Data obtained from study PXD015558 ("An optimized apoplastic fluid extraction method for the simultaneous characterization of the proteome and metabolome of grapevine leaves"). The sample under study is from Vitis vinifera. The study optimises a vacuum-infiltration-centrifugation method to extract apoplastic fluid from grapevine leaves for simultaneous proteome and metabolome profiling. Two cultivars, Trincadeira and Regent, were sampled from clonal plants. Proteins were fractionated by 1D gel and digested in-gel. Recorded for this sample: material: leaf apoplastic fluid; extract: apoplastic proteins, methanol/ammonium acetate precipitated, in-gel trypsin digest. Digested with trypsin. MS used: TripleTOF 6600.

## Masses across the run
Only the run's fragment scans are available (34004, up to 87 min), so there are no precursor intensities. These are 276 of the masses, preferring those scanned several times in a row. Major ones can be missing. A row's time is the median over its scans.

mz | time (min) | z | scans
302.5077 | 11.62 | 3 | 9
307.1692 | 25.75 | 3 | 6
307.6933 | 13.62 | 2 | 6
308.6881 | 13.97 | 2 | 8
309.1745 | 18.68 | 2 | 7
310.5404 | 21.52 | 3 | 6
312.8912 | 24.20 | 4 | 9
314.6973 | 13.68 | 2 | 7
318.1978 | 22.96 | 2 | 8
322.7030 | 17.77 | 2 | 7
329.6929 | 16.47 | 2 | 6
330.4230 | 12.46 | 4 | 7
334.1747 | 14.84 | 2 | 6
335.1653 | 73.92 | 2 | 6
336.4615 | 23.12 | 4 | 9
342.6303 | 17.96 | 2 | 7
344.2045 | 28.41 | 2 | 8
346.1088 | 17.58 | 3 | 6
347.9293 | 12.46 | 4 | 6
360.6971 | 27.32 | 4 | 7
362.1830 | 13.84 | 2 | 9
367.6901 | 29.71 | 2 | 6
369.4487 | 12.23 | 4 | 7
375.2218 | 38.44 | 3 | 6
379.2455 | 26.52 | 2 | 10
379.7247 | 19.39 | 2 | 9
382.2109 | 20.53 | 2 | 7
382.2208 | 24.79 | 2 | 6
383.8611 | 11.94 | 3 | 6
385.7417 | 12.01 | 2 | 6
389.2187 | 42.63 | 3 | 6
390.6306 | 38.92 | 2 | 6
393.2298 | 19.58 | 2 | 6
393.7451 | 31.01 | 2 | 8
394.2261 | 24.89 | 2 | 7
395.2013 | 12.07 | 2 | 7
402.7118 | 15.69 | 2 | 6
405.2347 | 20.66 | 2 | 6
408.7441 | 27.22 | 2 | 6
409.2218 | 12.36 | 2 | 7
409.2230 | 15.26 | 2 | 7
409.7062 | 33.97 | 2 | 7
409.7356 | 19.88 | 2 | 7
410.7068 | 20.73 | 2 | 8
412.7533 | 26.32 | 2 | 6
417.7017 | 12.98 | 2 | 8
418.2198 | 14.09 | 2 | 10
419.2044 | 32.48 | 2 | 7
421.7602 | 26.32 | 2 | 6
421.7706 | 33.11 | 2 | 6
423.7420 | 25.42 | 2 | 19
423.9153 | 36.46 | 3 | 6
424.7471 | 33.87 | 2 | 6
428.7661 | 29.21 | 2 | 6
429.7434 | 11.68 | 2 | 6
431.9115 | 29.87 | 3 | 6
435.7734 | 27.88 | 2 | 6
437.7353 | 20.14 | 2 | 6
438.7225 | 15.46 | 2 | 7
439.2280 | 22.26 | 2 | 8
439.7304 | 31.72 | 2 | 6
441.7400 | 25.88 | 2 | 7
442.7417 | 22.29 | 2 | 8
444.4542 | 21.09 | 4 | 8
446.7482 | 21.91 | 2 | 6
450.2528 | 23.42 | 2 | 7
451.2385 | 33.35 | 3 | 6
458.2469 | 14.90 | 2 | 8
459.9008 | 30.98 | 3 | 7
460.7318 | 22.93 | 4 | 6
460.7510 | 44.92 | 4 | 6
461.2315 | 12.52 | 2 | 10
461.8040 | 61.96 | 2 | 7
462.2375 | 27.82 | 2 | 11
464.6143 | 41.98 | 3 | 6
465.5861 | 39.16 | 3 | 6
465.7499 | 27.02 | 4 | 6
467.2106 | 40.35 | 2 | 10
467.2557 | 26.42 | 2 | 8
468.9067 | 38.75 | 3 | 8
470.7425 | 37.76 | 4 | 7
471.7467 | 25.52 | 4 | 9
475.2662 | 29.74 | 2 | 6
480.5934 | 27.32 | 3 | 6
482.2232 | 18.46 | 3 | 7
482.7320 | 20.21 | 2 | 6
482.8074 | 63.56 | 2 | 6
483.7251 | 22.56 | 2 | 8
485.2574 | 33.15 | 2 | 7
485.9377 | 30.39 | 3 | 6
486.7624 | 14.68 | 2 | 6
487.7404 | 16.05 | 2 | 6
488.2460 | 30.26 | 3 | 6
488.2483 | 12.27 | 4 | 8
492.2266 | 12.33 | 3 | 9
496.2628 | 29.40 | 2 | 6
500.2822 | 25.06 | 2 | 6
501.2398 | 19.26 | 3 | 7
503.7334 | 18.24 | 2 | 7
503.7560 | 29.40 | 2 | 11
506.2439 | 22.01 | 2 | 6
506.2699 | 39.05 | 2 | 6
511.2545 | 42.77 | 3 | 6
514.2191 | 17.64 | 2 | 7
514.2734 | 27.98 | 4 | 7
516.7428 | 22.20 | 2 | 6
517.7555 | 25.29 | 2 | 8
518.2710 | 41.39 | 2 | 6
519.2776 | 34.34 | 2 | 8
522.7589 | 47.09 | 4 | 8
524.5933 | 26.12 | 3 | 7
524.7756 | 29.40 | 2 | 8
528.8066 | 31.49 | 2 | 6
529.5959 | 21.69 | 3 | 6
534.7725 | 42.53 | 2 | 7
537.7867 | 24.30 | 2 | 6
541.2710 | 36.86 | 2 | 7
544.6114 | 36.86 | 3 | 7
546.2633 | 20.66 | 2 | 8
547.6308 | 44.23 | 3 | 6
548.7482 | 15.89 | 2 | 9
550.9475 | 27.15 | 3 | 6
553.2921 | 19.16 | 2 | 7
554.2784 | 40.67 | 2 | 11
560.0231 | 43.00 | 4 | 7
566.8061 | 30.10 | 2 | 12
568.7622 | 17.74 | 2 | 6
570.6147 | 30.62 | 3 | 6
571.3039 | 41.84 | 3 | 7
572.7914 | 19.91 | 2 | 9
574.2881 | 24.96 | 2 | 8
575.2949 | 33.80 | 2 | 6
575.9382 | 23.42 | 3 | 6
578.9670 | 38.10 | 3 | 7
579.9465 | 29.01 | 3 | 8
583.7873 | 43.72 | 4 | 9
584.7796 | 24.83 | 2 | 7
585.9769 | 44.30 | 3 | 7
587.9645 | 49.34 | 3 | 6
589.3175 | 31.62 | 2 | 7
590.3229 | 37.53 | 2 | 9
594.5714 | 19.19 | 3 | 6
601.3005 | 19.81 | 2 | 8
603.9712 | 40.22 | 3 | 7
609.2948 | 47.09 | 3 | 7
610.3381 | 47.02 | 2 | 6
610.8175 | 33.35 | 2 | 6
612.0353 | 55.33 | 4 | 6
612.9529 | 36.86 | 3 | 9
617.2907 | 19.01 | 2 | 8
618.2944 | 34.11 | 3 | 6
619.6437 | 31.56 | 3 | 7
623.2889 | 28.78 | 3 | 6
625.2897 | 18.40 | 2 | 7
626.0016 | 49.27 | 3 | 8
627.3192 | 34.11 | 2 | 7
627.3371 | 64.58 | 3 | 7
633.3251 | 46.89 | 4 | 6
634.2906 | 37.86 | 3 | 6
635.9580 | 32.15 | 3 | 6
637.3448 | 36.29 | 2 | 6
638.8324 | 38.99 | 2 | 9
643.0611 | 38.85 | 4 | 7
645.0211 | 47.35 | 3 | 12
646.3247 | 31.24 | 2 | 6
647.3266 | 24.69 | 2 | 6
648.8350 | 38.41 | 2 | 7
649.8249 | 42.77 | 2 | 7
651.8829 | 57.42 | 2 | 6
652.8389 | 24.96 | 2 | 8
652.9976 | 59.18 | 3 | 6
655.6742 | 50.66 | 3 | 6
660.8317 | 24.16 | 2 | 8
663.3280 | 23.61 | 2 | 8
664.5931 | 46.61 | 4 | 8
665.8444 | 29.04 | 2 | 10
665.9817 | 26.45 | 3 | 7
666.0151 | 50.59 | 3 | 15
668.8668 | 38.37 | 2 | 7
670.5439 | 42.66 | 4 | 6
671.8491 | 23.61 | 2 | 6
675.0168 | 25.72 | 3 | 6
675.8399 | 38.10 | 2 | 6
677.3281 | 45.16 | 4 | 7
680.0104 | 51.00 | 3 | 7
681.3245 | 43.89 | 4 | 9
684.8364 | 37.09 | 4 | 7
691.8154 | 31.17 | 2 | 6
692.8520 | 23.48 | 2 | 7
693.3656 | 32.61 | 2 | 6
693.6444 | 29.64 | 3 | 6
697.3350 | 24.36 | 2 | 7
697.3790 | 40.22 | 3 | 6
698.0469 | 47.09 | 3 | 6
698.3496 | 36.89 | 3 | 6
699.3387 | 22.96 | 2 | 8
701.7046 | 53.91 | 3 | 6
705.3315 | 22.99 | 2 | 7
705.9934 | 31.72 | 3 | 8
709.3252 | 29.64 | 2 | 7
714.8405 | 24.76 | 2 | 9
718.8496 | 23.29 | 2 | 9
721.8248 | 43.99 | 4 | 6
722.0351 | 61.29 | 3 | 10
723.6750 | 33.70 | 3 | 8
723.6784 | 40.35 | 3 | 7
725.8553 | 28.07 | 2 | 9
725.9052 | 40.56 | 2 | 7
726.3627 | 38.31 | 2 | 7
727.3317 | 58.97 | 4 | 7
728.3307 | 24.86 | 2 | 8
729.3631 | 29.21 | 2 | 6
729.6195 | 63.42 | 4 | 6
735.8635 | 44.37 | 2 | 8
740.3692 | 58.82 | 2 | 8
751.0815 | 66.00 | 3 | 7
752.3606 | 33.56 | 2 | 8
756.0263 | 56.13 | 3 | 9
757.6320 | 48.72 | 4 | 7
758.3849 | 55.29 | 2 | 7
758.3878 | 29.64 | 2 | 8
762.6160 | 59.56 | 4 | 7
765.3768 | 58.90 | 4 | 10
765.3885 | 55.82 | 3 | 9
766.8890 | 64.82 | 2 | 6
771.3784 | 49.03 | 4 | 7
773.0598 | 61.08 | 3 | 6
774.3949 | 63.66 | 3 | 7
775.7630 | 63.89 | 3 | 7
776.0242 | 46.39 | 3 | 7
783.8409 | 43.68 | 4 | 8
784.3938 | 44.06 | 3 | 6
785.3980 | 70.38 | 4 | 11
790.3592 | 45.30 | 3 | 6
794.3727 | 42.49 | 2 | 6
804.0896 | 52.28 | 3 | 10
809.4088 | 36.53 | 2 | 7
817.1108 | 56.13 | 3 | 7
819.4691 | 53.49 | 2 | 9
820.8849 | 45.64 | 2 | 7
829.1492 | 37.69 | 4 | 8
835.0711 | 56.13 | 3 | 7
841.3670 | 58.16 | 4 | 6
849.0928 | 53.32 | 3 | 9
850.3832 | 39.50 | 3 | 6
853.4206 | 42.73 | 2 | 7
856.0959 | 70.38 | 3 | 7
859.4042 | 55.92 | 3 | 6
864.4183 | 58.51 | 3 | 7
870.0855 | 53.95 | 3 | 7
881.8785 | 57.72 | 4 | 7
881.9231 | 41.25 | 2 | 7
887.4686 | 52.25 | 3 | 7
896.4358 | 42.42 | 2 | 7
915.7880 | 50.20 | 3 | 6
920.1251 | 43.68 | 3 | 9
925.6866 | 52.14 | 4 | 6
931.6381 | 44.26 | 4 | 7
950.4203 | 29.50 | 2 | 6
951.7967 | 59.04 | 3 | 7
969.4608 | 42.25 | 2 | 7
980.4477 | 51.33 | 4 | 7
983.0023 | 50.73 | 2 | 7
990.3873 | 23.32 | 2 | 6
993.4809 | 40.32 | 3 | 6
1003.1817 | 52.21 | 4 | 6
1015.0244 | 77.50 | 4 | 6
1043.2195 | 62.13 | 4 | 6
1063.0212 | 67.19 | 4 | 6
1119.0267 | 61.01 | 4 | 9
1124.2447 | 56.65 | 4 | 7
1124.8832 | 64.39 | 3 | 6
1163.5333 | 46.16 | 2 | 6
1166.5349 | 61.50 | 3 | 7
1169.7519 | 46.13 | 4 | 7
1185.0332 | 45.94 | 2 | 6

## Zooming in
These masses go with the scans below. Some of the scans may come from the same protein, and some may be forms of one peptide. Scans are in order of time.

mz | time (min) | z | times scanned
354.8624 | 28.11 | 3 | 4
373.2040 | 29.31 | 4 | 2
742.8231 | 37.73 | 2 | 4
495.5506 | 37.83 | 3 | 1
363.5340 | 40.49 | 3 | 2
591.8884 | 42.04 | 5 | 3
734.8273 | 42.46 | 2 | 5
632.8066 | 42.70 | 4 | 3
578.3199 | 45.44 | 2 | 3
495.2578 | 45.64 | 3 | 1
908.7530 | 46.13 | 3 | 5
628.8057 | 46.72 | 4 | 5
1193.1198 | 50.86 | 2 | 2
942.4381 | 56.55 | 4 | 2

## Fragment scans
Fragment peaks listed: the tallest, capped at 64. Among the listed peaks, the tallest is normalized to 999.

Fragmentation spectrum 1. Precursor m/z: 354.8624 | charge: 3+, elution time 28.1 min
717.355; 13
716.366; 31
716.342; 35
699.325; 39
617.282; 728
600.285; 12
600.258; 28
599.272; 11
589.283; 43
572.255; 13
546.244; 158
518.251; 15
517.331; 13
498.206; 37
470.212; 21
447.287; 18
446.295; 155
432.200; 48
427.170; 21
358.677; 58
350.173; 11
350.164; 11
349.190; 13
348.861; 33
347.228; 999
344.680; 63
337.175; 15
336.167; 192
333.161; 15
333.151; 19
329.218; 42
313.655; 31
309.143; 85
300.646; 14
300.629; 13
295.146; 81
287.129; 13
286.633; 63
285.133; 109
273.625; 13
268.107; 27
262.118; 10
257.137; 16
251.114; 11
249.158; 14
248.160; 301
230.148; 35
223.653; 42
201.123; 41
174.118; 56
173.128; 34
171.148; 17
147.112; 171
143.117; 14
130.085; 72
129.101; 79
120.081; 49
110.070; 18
Ion assignments:
110.070  imm(H)
120.081  imm(F)
129.101  y(1)-H2O
130.085  y(1)-NH3
147.112  y(1)
173.128  internal VT-CO
174.118  y(3)²⁺
201.123  internal VT
223.653  y(4)²⁺
230.148  y(2)-H2O
248.160  y(2)
257.137  a(2)
262.118  internal FN
273.625  b(4)²⁺
285.133  b(2)
300.629  b(5)-NH3²⁺
309.143  b(5)²⁺
329.218  y(3)-H2O
333.151  internal FNA
347.228  y(3)
348.861  precursor-H2O³⁺
349.190  precursor-NH3³⁺
350.164  b(6)-NH3²⁺
358.677  b(6)²⁺
432.200  b(3)
446.295  y(4)
470.212  internal HFNA
517.331  y(5)
518.251  a(4)
546.244  b(4)
589.283  a(5)
599.272  b(5)-H2O
600.258  b(5)-NH3
617.282  b(5)
699.325  b(6)-NH3
716.342  b(6)
717.355  b(6)+i
Plausible peptides:
  FHFNAVVTK (99%)

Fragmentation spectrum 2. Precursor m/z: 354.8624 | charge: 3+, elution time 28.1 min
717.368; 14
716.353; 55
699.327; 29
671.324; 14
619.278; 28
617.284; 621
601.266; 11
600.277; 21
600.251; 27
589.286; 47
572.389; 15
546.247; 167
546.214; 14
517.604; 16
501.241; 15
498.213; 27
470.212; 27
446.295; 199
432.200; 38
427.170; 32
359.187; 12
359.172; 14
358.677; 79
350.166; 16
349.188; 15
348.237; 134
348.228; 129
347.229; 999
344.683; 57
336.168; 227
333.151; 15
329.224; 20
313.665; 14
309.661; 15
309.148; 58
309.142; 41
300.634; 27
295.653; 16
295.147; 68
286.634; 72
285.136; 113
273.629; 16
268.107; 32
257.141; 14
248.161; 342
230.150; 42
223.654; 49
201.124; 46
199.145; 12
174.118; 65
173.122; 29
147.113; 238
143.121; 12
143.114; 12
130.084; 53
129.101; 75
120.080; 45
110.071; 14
Same precursor as scan 1 and at about the same time. The peaks in common include scan 1's b(6), b(6)²⁺, y(1), y(2), y(3), y(3)²⁺, y(4) and y(4)²⁺.
Ion assignments:
110.071  imm(H)
120.080  imm(F)
129.101  y(1)-H2O
130.084  y(1)-NH3
147.113  y(1)
174.118  y(3)²⁺
199.145  internal VV
201.124  internal VT
223.654  y(4)²⁺
230.150  y(2)-H2O
248.161  y(2)
257.141  a(2)
273.629  b(4)²⁺
285.136  b(2)
300.634  b(5)-NH3²⁺
309.148  b(5)²⁺
329.224  y(3)-H2O
333.151  internal FNA
347.229  y(3)
348.228  y(3)+i
348.237  y(3)+i
349.188  precursor-NH3³⁺
350.166  b(6)-NH3²⁺
358.677  b(6)²⁺
432.200  b(3)
446.295  y(4)
470.212  internal HFNA
546.247  b(4)
589.286  a(5)
600.251  b(5)-NH3
617.284  b(5)
699.327  b(6)-NH3
716.353  b(6)
717.368  b(6)+i
Plausible peptides:
  FHFNAVVTK (99%)

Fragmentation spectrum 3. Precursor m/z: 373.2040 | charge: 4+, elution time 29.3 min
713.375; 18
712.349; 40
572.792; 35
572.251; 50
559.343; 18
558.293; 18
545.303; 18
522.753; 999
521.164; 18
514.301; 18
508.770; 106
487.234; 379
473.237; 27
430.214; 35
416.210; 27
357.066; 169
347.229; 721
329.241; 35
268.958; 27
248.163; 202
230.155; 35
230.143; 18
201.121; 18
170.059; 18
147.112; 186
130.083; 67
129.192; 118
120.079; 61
Against scan 1, the neutral mass is about 427.22 Da heavier. Recurring here: scan 1's y(1), y(2) and y(3). Shifted by that mass, divided by the ion's charge: that scan's b(2) to 712.349 (b(6) here), b(4)²⁺ to 487.234 (b(8)²⁺ here), b(5)²⁺ to 522.753 (b(9)²⁺ here).
Ion assignments:
120.079  imm(F)
130.083  y(1)-NH3
147.112  y(1)
201.121  internal VT
248.163  y(2)
347.229  y(3)
430.214  b(7)²⁺
487.234  b(8)²⁺
522.753  b(9)²⁺
712.349  b(6)
Plausible peptides:
  GVDRFHFNAVVTK (99%)

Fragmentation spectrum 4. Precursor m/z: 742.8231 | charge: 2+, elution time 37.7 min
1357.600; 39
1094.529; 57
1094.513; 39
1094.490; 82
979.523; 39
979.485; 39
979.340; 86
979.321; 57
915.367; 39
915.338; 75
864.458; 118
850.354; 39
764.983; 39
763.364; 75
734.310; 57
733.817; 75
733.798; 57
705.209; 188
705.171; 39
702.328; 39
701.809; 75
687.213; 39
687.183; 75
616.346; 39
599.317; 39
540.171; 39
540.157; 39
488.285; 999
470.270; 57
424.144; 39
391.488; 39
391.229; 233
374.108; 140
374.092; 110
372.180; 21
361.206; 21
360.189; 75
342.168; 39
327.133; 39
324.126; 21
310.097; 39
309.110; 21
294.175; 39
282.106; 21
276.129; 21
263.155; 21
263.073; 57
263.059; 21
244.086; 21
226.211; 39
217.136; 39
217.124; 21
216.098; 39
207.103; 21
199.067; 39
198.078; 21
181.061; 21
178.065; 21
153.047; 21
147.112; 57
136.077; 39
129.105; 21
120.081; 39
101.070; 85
Ion assignments:
101.070  a(1)
120.081  imm(F)
147.112  y(1)
216.098  a(2)
244.086  b(2)
263.073  internal DM[Oxidation]
276.129  internal FQ
294.175  y(2)
327.133  b(3)-CH4SO
374.108  b(3)-NH3
391.229  y(3)
470.270  y(4)-H2O
488.285  y(4)
599.317  y(5)-NH3
616.346  y(5)
705.209  b(6)-NH3
733.817  precursor-H2O²⁺
734.310  precursor-NH3²⁺
864.458  y(7)
979.340  b(8)-H2O
979.485  y(8)
1094.513  y(9)
Plausible peptides:
  QDM[Oxidation]DDTFQPPFK (99%)

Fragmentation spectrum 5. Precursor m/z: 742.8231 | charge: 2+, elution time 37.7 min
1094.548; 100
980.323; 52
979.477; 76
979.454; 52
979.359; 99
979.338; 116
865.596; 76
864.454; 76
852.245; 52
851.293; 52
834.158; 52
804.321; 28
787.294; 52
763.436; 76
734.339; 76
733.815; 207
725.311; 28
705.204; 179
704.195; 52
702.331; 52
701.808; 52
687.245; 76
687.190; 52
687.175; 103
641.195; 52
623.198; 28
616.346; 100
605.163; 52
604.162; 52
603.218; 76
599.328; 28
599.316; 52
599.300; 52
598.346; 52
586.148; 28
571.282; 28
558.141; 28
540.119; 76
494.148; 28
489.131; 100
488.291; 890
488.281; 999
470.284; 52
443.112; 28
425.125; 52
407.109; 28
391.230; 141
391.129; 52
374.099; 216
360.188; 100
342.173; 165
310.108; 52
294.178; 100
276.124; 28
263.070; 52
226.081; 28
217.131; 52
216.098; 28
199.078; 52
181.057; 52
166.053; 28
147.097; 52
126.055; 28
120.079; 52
Same precursor as scan 4 and at about the same time. Shared peaks include that scan's y(2), y(3), y(4), y(5), y(7) and y(8).
Ion assignments:
120.079  imm(F)
216.098  a(2)
226.081  b(2)-H2O
263.070  internal DM[Oxidation]
294.178  y(2)
374.099  b(3)-NH3
391.129  b(3)
391.230  y(3)
470.284  y(4)-H2O
488.291  y(4)
489.131  b(4)-NH3
599.316  y(5)-NH3
604.162  b(5)-NH3
616.346  y(5)
704.195  b(6)-H2O
705.204  b(6)-NH3
733.815  precursor-H2O²⁺
763.436  y(6)
851.293  b(7)-H2O
852.245  b(7)-NH3
864.454  y(7)
979.338  b(8)-H2O
979.477  y(8)
980.323  b(8)-NH3
1094.548  y(9)
Plausible peptides:
  QDM[Oxidation]DDTFQPPFK (99%)

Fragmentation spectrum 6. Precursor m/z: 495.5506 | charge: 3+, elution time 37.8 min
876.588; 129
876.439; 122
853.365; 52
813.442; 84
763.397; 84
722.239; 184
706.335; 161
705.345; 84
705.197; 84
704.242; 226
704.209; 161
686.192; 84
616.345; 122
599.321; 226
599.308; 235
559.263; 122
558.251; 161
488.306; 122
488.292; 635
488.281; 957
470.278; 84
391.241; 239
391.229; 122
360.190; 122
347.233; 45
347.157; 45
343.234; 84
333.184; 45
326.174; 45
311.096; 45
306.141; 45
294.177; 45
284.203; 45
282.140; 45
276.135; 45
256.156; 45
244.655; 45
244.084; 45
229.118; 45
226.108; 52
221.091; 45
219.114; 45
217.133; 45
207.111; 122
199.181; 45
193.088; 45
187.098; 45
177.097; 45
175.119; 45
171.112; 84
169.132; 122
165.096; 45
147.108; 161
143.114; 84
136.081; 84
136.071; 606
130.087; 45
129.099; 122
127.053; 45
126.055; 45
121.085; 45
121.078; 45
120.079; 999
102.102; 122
Same neutral mass as scan 4, at another charge and at about the same time. Shared peaks include that scan's b(2), y(1), y(2), y(3), y(4) and y(5).
Ion assignments:
120.079  imm(F)
121.085  imm(F)+i
129.099  y(1)-H2O
130.087  y(1)-NH3
147.108  y(1)
244.084  b(2)
244.655  y(4)²⁺
294.177  y(2)
391.229  y(3)
488.292  y(4)
599.321  y(5)-NH3
616.345  y(5)
704.209  b(6)-H2O
705.197  b(6)-NH3
722.239  b(6)
763.397  y(6)
Plausible peptides:
  QDM[Oxidation]DDTFQPPFK (99%)

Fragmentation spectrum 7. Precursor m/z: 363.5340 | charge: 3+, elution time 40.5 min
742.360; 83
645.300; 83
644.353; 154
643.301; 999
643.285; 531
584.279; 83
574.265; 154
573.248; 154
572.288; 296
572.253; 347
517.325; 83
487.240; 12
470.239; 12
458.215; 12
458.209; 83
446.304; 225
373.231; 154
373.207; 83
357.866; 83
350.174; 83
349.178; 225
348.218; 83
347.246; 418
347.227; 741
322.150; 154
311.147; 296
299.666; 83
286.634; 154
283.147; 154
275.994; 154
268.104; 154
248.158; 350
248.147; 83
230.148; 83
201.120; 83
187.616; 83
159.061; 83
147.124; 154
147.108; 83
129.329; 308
Relative to scan 1, the neutral mass is about 26.01 Da heavier. Recurring here: scan 1's y(1), y(2), y(3), y(4) and y(5). Shifted by that mass, divided by the ion's charge: scan 1's b(2) to 311.147, b(3) to 458.215, b(4) to 572.253, b(4)²⁺ to 286.634, b(5) to 643.301.
Ion assignments:
147.108  y(1)
201.120  internal VT
230.148  y(2)-H2O
248.158  y(2)
283.147  a(2)
286.634  b(4)²⁺
311.147  b(2)
322.150  b(5)²⁺
347.227  y(3)
357.866  precursor-NH3³⁺
446.304  y(4)
458.215  b(3)
517.325  y(5)
572.253  b(4)
573.248  b(4)+i
643.301  b(5)
742.360  b(6)
Plausible peptides:
  [Delta:H(2)C(2)]-FHFNAVVTK (85%)

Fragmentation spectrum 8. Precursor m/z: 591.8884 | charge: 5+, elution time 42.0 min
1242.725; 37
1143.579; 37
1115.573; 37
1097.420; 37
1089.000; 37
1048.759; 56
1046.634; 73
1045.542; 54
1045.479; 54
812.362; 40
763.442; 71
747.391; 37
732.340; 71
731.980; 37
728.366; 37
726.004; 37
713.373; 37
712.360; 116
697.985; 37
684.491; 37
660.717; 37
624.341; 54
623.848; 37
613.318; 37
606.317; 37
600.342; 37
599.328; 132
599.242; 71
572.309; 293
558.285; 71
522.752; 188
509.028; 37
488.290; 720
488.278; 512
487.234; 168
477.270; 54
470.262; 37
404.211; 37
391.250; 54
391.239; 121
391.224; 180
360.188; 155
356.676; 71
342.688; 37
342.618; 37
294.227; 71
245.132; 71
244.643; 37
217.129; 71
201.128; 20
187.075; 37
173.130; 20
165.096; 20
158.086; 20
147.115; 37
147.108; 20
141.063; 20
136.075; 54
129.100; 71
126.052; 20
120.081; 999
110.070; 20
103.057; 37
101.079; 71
Against scan 4, the neutral mass is about 1470.77 Da heavier. Recurring here: scan 4's y(1), y(3) and y(4).
Ion assignments:
110.070  imm(H)
120.081  imm(F)
129.100  a(2)
147.115  y(1)
173.130  internal VT-CO
201.128  internal VT
244.643  y(4)²⁺
245.132  internal PF
356.676  b(6)²⁺
391.239  y(3)
487.234  b(8)²⁺
488.290  y(4)
522.752  b(9)²⁺
558.285  b(5)-NH3
572.309  b(10)²⁺
599.328  y(5)-NH3
613.318  b(11)-NH3²⁺
697.985  b(18)³⁺
712.360  b(6)
713.373  b(6)+i
763.442  y(6)
1115.573  a(10)
1143.579  b(10)
Plausible peptides:
  GVDRFHFNAVVTKQDM[Oxidation]DDTFQPPFK (90%)

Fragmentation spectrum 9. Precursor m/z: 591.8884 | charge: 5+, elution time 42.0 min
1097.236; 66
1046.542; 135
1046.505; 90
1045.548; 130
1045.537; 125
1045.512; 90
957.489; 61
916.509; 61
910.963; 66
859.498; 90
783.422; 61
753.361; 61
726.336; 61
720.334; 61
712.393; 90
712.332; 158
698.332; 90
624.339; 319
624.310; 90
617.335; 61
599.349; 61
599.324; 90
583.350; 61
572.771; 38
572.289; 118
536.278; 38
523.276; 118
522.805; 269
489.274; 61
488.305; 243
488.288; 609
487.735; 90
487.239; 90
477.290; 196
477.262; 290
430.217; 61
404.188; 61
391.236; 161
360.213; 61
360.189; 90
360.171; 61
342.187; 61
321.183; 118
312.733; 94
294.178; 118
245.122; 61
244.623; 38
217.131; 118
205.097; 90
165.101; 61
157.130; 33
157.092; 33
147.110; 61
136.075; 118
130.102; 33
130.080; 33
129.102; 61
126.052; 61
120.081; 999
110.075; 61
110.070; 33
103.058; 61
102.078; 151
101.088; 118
Same precursor as scan 8 and at about the same time. The peaks in common include scan 8's b(8)²⁺, y(1), y(3) and y(4).
Ion assignments:
110.070  imm(H)
120.081  imm(F)
129.102  a(2)
147.110  y(1)
157.092  b(2)
294.178  y(2)
342.187  internal PPF
391.236  y(3)
430.217  b(7)²⁺
487.239  b(8)²⁺
487.735  b(8)²⁺+i
488.288  y(4)
572.289  b(10)²⁺
599.324  y(5)-NH3
712.332  b(6)
1046.505  b(18)²⁺
Plausible peptides:
  GVDRFHFNAVVTKQDM[Oxidation]DDTFQPPFK (90%)

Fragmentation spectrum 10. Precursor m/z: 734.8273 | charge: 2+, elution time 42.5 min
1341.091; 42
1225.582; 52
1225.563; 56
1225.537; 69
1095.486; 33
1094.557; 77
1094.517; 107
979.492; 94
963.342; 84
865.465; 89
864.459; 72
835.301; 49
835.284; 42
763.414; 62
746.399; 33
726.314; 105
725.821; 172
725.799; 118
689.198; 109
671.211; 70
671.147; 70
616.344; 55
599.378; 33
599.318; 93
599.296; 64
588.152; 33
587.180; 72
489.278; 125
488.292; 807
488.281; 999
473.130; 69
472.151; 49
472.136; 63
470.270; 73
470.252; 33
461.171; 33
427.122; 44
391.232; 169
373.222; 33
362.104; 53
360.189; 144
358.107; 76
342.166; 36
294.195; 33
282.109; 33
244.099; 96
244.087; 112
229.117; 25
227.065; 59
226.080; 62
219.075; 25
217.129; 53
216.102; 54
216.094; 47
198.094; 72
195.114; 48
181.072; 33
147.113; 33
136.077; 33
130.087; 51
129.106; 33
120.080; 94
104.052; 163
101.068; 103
Relative to scan 6, the neutral mass is about 15.99 Da lighter. Recurring here: scan 6's b(2), y(1), y(3), y(4), y(5) and y(6).
Ion assignments:
101.068  a(1)
104.052  imm(M)
120.080  imm(F)
130.087  y(1)-NH3
147.113  y(1)
195.114  internal PP
216.094  a(2)
226.080  b(2)-H2O
227.065  b(2)-NH3
244.087  b(2)
358.107  b(3)-NH3
362.104  internal DMD
373.222  y(3)-H2O
391.232  y(3)
470.270  y(4)-H2O
472.151  b(4)-H2O
473.130  b(4)-NH3
488.281  y(4)
489.278  y(4)+i
587.180  b(5)-H2O
588.152  b(5)-NH3
599.318  y(5)-NH3
616.344  y(5)
689.198  b(6)-NH3
725.821  precursor-H2O²⁺
726.314  precursor-NH3²⁺
746.399  y(6)-NH3
763.414  y(6)
835.284  b(7)-H2O
864.459  y(7)
963.342  b(8)-H2O
979.492  y(8)
1094.517  y(9)
1225.563  y(10)
Plausible peptides:
  QDMDDTFQPPFK (99%)

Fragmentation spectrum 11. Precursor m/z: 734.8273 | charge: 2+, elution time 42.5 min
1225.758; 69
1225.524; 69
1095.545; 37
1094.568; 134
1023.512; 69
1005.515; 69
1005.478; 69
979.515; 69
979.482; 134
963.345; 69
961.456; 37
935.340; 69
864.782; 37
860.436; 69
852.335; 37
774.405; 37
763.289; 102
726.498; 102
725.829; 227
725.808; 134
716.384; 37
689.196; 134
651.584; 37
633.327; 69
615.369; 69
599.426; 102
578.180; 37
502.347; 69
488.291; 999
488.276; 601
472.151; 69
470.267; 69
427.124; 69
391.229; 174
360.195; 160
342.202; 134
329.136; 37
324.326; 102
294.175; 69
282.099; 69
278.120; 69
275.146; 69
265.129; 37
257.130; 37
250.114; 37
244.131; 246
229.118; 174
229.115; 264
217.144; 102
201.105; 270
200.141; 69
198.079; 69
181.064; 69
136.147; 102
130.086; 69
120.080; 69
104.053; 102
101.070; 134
Same precursor as scan 10 and at about the same time. The peaks in common include scan 10's y(3), y(4) and y(8).
Ion assignments:
101.070  a(1)
104.053  imm(M)
120.080  imm(F)
130.086  y(1)-NH3
294.175  y(2)
391.229  y(3)
470.267  y(4)-H2O
472.151  b(4)-H2O
488.291  y(4)
689.196  b(6)-NH3
725.829  precursor-H2O²⁺
961.456  y(8)-H2O
963.345  b(8)-H2O
979.482  y(8)
1225.524  y(10)
Plausible peptides:
  QDMDDTFQPPFK (90%)

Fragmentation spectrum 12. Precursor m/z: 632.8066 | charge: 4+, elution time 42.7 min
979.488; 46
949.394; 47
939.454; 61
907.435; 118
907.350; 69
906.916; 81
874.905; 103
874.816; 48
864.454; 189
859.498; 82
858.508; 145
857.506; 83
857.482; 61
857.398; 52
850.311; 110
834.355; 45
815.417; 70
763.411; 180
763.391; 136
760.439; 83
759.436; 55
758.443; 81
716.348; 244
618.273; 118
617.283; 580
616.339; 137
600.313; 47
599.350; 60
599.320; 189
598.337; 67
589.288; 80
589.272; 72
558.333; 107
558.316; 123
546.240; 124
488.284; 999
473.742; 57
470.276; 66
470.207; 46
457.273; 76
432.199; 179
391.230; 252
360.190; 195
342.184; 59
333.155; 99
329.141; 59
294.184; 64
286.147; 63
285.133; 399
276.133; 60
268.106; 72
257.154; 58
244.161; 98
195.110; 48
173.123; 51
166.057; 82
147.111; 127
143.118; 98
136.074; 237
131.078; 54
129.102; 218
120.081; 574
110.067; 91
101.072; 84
Relative to scan 8, the neutral mass is about 427.21 Da lighter. The peaks in common include that scan's y(1), y(3) and y(4).
Ion assignments:
101.072  imm(Q)
120.081  imm(F)
129.102  y(1)-H2O
147.111  y(1)
195.110  internal PP
276.133  internal FQ
285.133  b(2)
294.184  y(2)
333.155  internal FNA
342.184  internal PPF
391.230  y(3)
432.199  b(3)
457.273  internal VTKQ
470.207  internal HFNA
470.276  y(4)-H2O
488.284  y(4)
546.240  b(4)
589.272  b(15)³⁺
589.288  a(5)
599.320  y(5)-NH3
600.313  y(5)-NH3+i
616.339  y(5)
617.283  b(5)
716.348  b(6)
763.411  y(6)
815.417  b(7)
857.398  y(14)²⁺
864.454  y(7)
874.905  b(15)-NH3²⁺
906.916  y(15)²⁺
979.488  y(8)
Plausible peptides:
  FHFNAVVTKQDM[Oxidation]DDTFQPPFK (99%)

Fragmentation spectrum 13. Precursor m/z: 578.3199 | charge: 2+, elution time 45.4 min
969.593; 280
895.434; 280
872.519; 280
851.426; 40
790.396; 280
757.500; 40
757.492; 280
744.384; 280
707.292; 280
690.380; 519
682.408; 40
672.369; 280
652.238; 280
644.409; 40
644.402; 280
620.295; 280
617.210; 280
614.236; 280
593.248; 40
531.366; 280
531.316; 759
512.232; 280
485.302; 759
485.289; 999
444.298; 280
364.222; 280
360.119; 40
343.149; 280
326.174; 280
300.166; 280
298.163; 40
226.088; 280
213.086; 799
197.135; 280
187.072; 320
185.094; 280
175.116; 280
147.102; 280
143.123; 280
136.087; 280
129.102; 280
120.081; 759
Ion assignments:
175.116  y(1)
187.072  b(2)
326.174  internal PDL
444.298  y(4)
485.289  y(9)²⁺
512.232  b(5)
531.316  y(5)
644.409  y(6)
757.492  y(7)
872.519  y(8)
969.593  y(9)
Plausible peptides:
  ADPDLLSGIVR (99%)

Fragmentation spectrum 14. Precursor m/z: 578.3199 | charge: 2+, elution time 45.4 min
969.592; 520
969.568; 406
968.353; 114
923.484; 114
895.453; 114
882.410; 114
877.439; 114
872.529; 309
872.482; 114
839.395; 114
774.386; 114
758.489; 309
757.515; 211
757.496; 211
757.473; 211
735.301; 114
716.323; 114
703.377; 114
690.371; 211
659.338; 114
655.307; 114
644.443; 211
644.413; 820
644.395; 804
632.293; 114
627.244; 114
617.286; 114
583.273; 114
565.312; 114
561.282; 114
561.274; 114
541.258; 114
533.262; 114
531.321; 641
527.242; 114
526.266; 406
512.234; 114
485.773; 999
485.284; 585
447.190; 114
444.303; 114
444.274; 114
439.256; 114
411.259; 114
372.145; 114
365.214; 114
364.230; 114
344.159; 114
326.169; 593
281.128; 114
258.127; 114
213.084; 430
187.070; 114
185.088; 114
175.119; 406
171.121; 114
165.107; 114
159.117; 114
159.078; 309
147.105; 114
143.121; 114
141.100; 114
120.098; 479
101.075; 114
The same precursor as scan 13 and at about the same time. Recurring here: that scan's b(5), y(1), y(4), y(5), y(6), y(7), y(8) and y(9)²⁺.
Ion assignments:
159.078  a(2)
175.119  y(1)
187.070  b(2)
326.169  internal PDL
439.256  internal PDLL
444.303  y(4)
485.284  y(9)²⁺
512.234  b(5)
531.321  y(5)
644.413  y(6)
757.496  y(7)
872.529  y(8)
969.568  y(9)
Plausible peptides:
  ADPDLLSGIVR (99%)

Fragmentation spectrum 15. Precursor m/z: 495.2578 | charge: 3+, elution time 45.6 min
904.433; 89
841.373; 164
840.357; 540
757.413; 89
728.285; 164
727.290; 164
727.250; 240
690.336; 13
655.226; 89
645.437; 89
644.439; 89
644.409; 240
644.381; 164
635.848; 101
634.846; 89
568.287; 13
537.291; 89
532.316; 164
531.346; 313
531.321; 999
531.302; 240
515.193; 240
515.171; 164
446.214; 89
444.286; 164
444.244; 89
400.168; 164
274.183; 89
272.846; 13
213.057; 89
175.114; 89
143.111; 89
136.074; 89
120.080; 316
Against scan 13, this peptide measures about 328.13 Da heavier. Recurring here: scan 13's y(1), y(4), y(5) and y(6). Moved by the same mass: that scan's b(2) to 515.193 (b(5) here), b(5) to 840.357 (b(8) here).
Ion assignments:
175.114  y(1)
274.183  y(2)
400.168  b(4)
444.286  y(4)
515.193  b(5)
531.321  y(5)
532.316  y(5)+i
644.409  y(6)
727.290  b(7)
840.357  b(8)
841.373  b(8)+i
Plausible peptides:
  PAC[Carbamidomethyl]ADPDLLSGIVR (99%)

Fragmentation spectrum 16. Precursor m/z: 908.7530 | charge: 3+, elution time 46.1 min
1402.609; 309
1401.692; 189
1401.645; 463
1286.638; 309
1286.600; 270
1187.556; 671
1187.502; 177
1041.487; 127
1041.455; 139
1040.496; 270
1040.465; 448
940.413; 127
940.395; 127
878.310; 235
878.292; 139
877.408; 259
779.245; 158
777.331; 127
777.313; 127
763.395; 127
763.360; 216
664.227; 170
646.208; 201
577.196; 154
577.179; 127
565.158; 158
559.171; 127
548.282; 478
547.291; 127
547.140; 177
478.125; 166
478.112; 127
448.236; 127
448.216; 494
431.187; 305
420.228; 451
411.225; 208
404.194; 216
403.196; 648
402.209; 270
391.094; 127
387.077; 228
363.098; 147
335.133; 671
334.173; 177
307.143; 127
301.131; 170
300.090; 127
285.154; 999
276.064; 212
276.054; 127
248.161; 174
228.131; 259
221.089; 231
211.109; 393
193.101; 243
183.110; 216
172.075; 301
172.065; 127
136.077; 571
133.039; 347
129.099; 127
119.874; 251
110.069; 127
Ion assignments:
110.069  imm(H)
129.099  y(1)-H2O
133.039  imm(C(cam))
136.077  imm(Y)
211.109  b(2)-NH3
228.131  b(2)
248.161  y(2)
285.154  b(3)
334.173  internal GYL
335.133  internal NGY
363.098  internal SDC[Carbamidomethyl]
391.094  internal DC[Carbamidomethyl]D
411.225  y(3)
420.228  a(4)
431.187  b(4)-NH3
448.216  b(4)
478.125  internal SDC[Carbamidomethyl]D
548.282  y(4)
763.360  y(6)
877.408  y(7)
1040.465  y(8)
1041.455  y(8)+i
1187.556  y(9)
1286.600  y(10)
1401.645  y(11)
Plausible peptides:
  LNGYLVSDC[Carbamidomethyl]DSVDVFYNSQHYTK (50%)
  LNGYIVSDC[Carbamidomethyl]DSVDVFYNSQHYTK (50%)

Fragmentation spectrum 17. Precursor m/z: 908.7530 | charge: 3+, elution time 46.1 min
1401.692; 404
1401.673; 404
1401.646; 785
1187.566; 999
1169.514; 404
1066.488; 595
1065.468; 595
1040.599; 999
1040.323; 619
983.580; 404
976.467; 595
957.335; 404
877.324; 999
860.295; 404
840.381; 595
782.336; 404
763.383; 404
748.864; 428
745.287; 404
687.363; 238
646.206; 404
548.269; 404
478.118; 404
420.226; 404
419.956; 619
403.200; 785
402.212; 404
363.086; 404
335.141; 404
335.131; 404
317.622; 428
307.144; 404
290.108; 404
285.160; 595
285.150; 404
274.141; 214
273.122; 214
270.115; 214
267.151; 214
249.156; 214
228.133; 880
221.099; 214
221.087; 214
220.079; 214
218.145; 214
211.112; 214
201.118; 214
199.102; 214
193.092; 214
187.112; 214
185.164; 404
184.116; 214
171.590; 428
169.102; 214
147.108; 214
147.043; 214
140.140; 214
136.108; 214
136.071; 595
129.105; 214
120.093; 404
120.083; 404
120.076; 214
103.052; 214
Ion assignments:
120.083  imm(F)
129.105  y(1)-H2O
147.108  y(1)
211.112  b(2)-NH3
228.133  b(2)
267.151  b(3)-H2O
285.160  b(3)
335.131  internal NGY
478.118  internal SDC[Carbamidomethyl]D
548.269  y(4)
763.383  y(6)
1169.514  y(9)-H2O
1187.566  y(9)
1401.646  y(11)
Plausible peptides:
  LNGYLVSDC[Carbamidomethyl]DSVDVFYNSQHYTK (45%)
  LNGYIVSDC[Carbamidomethyl]DSVDVFYNSQHYTK (45%)

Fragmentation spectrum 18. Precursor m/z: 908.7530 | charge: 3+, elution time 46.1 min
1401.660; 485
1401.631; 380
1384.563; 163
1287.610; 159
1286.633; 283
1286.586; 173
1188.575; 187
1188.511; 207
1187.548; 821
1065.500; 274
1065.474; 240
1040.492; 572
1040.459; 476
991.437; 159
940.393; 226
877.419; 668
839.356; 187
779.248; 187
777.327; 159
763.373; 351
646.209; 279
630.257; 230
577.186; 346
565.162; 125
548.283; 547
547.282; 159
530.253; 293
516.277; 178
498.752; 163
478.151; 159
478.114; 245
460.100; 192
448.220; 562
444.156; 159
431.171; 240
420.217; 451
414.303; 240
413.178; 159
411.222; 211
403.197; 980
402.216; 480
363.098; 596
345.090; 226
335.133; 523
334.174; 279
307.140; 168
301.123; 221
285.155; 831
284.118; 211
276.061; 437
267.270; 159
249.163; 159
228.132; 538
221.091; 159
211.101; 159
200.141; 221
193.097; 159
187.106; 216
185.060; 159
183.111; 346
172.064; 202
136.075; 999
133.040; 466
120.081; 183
Ion assignments:
120.081  imm(F)
133.040  imm(C(cam))
136.075  imm(Y)
200.141  a(2)
228.132  b(2)
285.155  b(3)
334.174  internal GYI
335.133  internal NGY
345.090  internal SDC[Carbamidomethyl]-H2O
363.098  internal SDC[Carbamidomethyl]
411.222  y(3)
448.220  b(4)
548.283  y(4)
763.373  y(6)
877.419  y(7)
1040.492  y(8)
1187.548  y(9)
1286.633  y(10)
1401.631  y(11)
Plausible peptides:
  LNGYIVSDC[Carbamidomethyl]DSVDVFYNSQHYTK (50%)
  LNGYLVSDC[Carbamidomethyl]DSVDVFYNSQHYTK (50%)

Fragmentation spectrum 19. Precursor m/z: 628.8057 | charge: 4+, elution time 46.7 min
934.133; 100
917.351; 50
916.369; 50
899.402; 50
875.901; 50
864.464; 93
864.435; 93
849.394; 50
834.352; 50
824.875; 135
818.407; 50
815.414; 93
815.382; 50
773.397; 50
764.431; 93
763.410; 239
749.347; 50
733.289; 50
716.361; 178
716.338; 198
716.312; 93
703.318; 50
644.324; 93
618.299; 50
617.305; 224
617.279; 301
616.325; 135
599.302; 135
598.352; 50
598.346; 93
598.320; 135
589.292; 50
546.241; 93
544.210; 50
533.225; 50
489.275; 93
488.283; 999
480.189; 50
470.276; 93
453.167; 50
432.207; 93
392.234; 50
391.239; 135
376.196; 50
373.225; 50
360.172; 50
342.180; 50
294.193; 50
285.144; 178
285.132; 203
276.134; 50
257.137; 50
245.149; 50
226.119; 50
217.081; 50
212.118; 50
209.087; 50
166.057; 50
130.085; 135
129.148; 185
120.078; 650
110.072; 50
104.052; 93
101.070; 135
Compared with scan 12, this peptide measures about 16.00 Da lighter. The peaks in common include that scan's b(5), b(6), b(7), y(3), y(4), y(5), y(6) and y(7). Shifted by that mass, divided by the ion's charge: scan 12's y(14)²⁺ to 849.394.
Ion assignments:
101.070  imm(Q)
104.052  imm(M)
110.072  imm(H)
120.078  imm(F)
130.085  y(1)-NH3
217.081  internal DT
226.119  internal QP
257.137  a(2)
276.134  internal FQ
285.132  b(2)
342.180  internal PPF
373.225  y(3)-H2O
391.239  y(3)
432.207  b(3)
470.276  y(4)-H2O
488.283  y(4)
546.241  b(4)
589.292  a(5)
599.302  y(5)-NH3
616.325  y(5)
617.279  b(5)
644.324  b(11)²⁺
716.361  b(6)
763.410  y(6)
815.414  b(7)
824.875  b(14)²⁺
849.394  y(14)²⁺
864.464  y(7)
Plausible peptides:
  FHFNAVVTKQDMDDTFQPPFK (99%)

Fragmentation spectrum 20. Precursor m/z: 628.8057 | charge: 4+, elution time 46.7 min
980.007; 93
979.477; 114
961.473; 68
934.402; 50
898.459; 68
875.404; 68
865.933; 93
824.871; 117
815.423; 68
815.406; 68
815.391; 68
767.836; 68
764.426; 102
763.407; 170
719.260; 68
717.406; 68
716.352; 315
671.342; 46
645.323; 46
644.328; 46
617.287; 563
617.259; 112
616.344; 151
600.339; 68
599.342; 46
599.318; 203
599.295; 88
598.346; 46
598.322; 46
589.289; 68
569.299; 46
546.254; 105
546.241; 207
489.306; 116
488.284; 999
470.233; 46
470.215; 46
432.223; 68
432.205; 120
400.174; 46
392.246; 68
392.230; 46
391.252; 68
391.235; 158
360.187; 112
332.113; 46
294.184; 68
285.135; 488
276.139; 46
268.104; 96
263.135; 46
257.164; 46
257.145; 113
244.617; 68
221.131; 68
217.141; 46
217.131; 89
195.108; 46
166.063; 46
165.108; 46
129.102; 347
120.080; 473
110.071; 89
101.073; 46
Same precursor as scan 19 and at about the same time. Recurring here: that scan's b(5), b(6), b(7), b(11)²⁺, b(14)²⁺, y(3), y(4) and y(6).
Ion assignments:
101.073  imm(Q)
110.071  imm(H)
120.080  imm(F)
129.102  y(1)-H2O
257.145  a(2)
257.164  internal KQ
276.139  internal FQ
285.135  b(2)
294.184  y(2)
332.113  internal DDT
391.235  y(3)
392.246  y(3)+i
432.205  b(3)
432.223  internal FNAV
470.215  internal HFNA
470.233  internal FQPP
488.284  y(4)
546.241  b(4)
589.289  a(5)
599.318  y(5)-NH3
616.344  y(5)
617.287  b(5)
644.328  b(11)²⁺
716.352  b(6)
763.407  y(6)
815.423  b(7)
824.871  b(14)²⁺
875.404  b(15)²⁺
898.459  b(8)-H2O
961.473  y(8)-H2O
979.477  y(8)
Plausible peptides:
  FHFNAVVTKQDMDDTFQPPFK (99%)

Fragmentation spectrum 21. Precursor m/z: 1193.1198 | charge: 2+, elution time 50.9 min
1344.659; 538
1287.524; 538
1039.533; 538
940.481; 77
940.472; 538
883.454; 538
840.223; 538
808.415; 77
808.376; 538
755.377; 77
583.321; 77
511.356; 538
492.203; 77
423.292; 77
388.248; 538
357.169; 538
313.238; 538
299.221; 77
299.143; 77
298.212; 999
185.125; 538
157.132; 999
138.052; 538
Ion assignments:
157.132  a(2)
185.125  b(2)
298.212  b(3)
299.221  b(3)+i
357.169  internal AGLD
388.248  y(4)
755.377  y(7)
883.454  y(8)
940.481  y(9)
1344.659  y(13)
Plausible peptides:
  AILAGLDLNC[Carbamidomethyl]GSFLGQHTEAAVK (90%)

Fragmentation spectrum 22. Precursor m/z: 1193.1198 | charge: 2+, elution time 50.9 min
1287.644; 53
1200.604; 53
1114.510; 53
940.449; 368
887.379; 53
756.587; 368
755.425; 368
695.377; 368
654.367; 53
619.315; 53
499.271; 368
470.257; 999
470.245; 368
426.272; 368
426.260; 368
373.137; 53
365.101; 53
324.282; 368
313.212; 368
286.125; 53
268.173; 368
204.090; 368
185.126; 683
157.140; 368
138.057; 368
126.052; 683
Ion assignments:
185.126  b(2)
426.272  b(5)
499.271  y(5)-H2O
654.367  b(7)
755.425  y(7)
940.449  y(9)
1200.604  y(11)
1287.644  y(12)
Plausible peptides:
  AILAGLDLNC[Carbamidomethyl]GSFLGQHTEAAVK (90%)

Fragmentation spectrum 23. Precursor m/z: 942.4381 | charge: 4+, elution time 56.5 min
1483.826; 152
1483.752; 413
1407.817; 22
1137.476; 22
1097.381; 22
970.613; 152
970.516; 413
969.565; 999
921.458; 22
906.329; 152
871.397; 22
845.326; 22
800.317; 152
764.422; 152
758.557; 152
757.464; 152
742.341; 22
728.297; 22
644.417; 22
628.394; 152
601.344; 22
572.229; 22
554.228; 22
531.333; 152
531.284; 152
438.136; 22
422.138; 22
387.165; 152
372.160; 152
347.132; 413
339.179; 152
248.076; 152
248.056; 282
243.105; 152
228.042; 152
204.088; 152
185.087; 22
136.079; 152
Relative to scan 14, this peptide measures about 2611.10 Da heavier. The peaks in common include that scan's y(5), y(6) and y(9).
Ion assignments:
243.105  internal NQ
248.076  b(2)
347.132  b(3)
531.333  y(5)
644.417  y(6)
728.297  b(7)-H2O
757.464  y(7)
969.565  y(9)
1483.752  y(14)
Plausible peptides:
  SC[Carbamidomethyl]VIDGNVASVMC[Carbamidomethyl]SYNQVNGKPAC[Carbamidomethyl]ADPDLLSGIVR (60%)

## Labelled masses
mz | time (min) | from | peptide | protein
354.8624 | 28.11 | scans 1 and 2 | FHFNAVVTK | Beta-xylosidase/alpha-L-arabinofuranosidase 2 (A0A438HJJ1)
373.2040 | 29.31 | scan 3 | GVDRFHFNAVVTK | Beta-xylosidase/alpha-L-arabinofuranosidase 2 (A0A438HJJ1)
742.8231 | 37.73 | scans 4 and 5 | QDM[Oxidation]DDTFQPPFK | Beta-xylosidase/alpha-L-arabinofuranosidase 2 (A0A438HJJ1)
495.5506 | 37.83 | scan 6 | QDM[Oxidation]DDTFQPPFK | Beta-xylosidase/alpha-L-arabinofuranosidase 2 (A0A438HJJ1)
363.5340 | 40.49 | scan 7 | [Delta:H(2)C(2)]-FHFNAVVTK | Beta-xylosidase/alpha-L-arabinofuranosidase 2 (A0A438HJJ1)
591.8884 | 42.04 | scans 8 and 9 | GVDRFHFNAVVTKQDM[Oxidation]DDTFQPPFK | Beta-xylosidase/alpha-L-arabinofuranosidase 2 (A0A438HJJ1)
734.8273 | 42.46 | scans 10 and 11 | QDMDDTFQPPFK | Beta-xylosidase/alpha-L-arabinofuranosidase 2 (A0A438HJJ1)
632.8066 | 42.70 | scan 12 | FHFNAVVTKQDM[Oxidation]DDTFQPPFK | Beta-xylosidase/alpha-L-arabinofuranosidase 2 (A0A438HJJ1)
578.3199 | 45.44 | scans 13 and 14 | ADPDLLSGIVR | Beta-xylosidase/alpha-L-arabinofuranosidase 2 (A0A438HJJ1)
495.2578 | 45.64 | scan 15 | PAC[Carbamidomethyl]ADPDLLSGIVR | Beta-xylosidase/alpha-L-arabinofuranosidase 2 (A0A438HJJ1)
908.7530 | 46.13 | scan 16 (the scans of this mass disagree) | LNGYLVSDC[Carbamidomethyl]DSVDVFYNSQHYTK (I or L uncertain) | Beta-xylosidase/alpha-L-arabinofuranosidase 2 (A0A438HJJ1)
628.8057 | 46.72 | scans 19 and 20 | FHFNAVVTKQDMDDTFQPPFK | Beta-xylosidase/alpha-L-arabinofuranosidase 2 (A0A438HJJ1)
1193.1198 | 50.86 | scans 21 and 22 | AILAGLDLNC[Carbamidomethyl]GSFLGQHTEAAVK | Beta-xylosidase/alpha-L-arabinofuranosidase 2 (A0A438HJJ1)
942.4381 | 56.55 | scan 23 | SC[Carbamidomethyl]VIDGNVASVMC[Carbamidomethyl]SYNQVNGKPAC[Carbamidomethyl]ADPDLLSGIVR (uncertain) | Beta-xylosidase/alpha-L-arabinofuranosidase 2 (A0A438HJJ1), if the peptide is right

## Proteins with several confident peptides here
- Scans 1, 2, 3, 4, 5, 6, 7, 8, 9, 10, 11, 12, 13, 14, 15, 16, 17, 18, 19, 20, 21 and 22: 10 peptides of Beta-xylosidase/alpha-L-arabinofuranosidase 2 (Xyl2_1, A0A438HJJ1). These scans cover residues 232-256, 278-291, 296-318 and 327-349 of its 774 residues. Scan 23 may belong here too.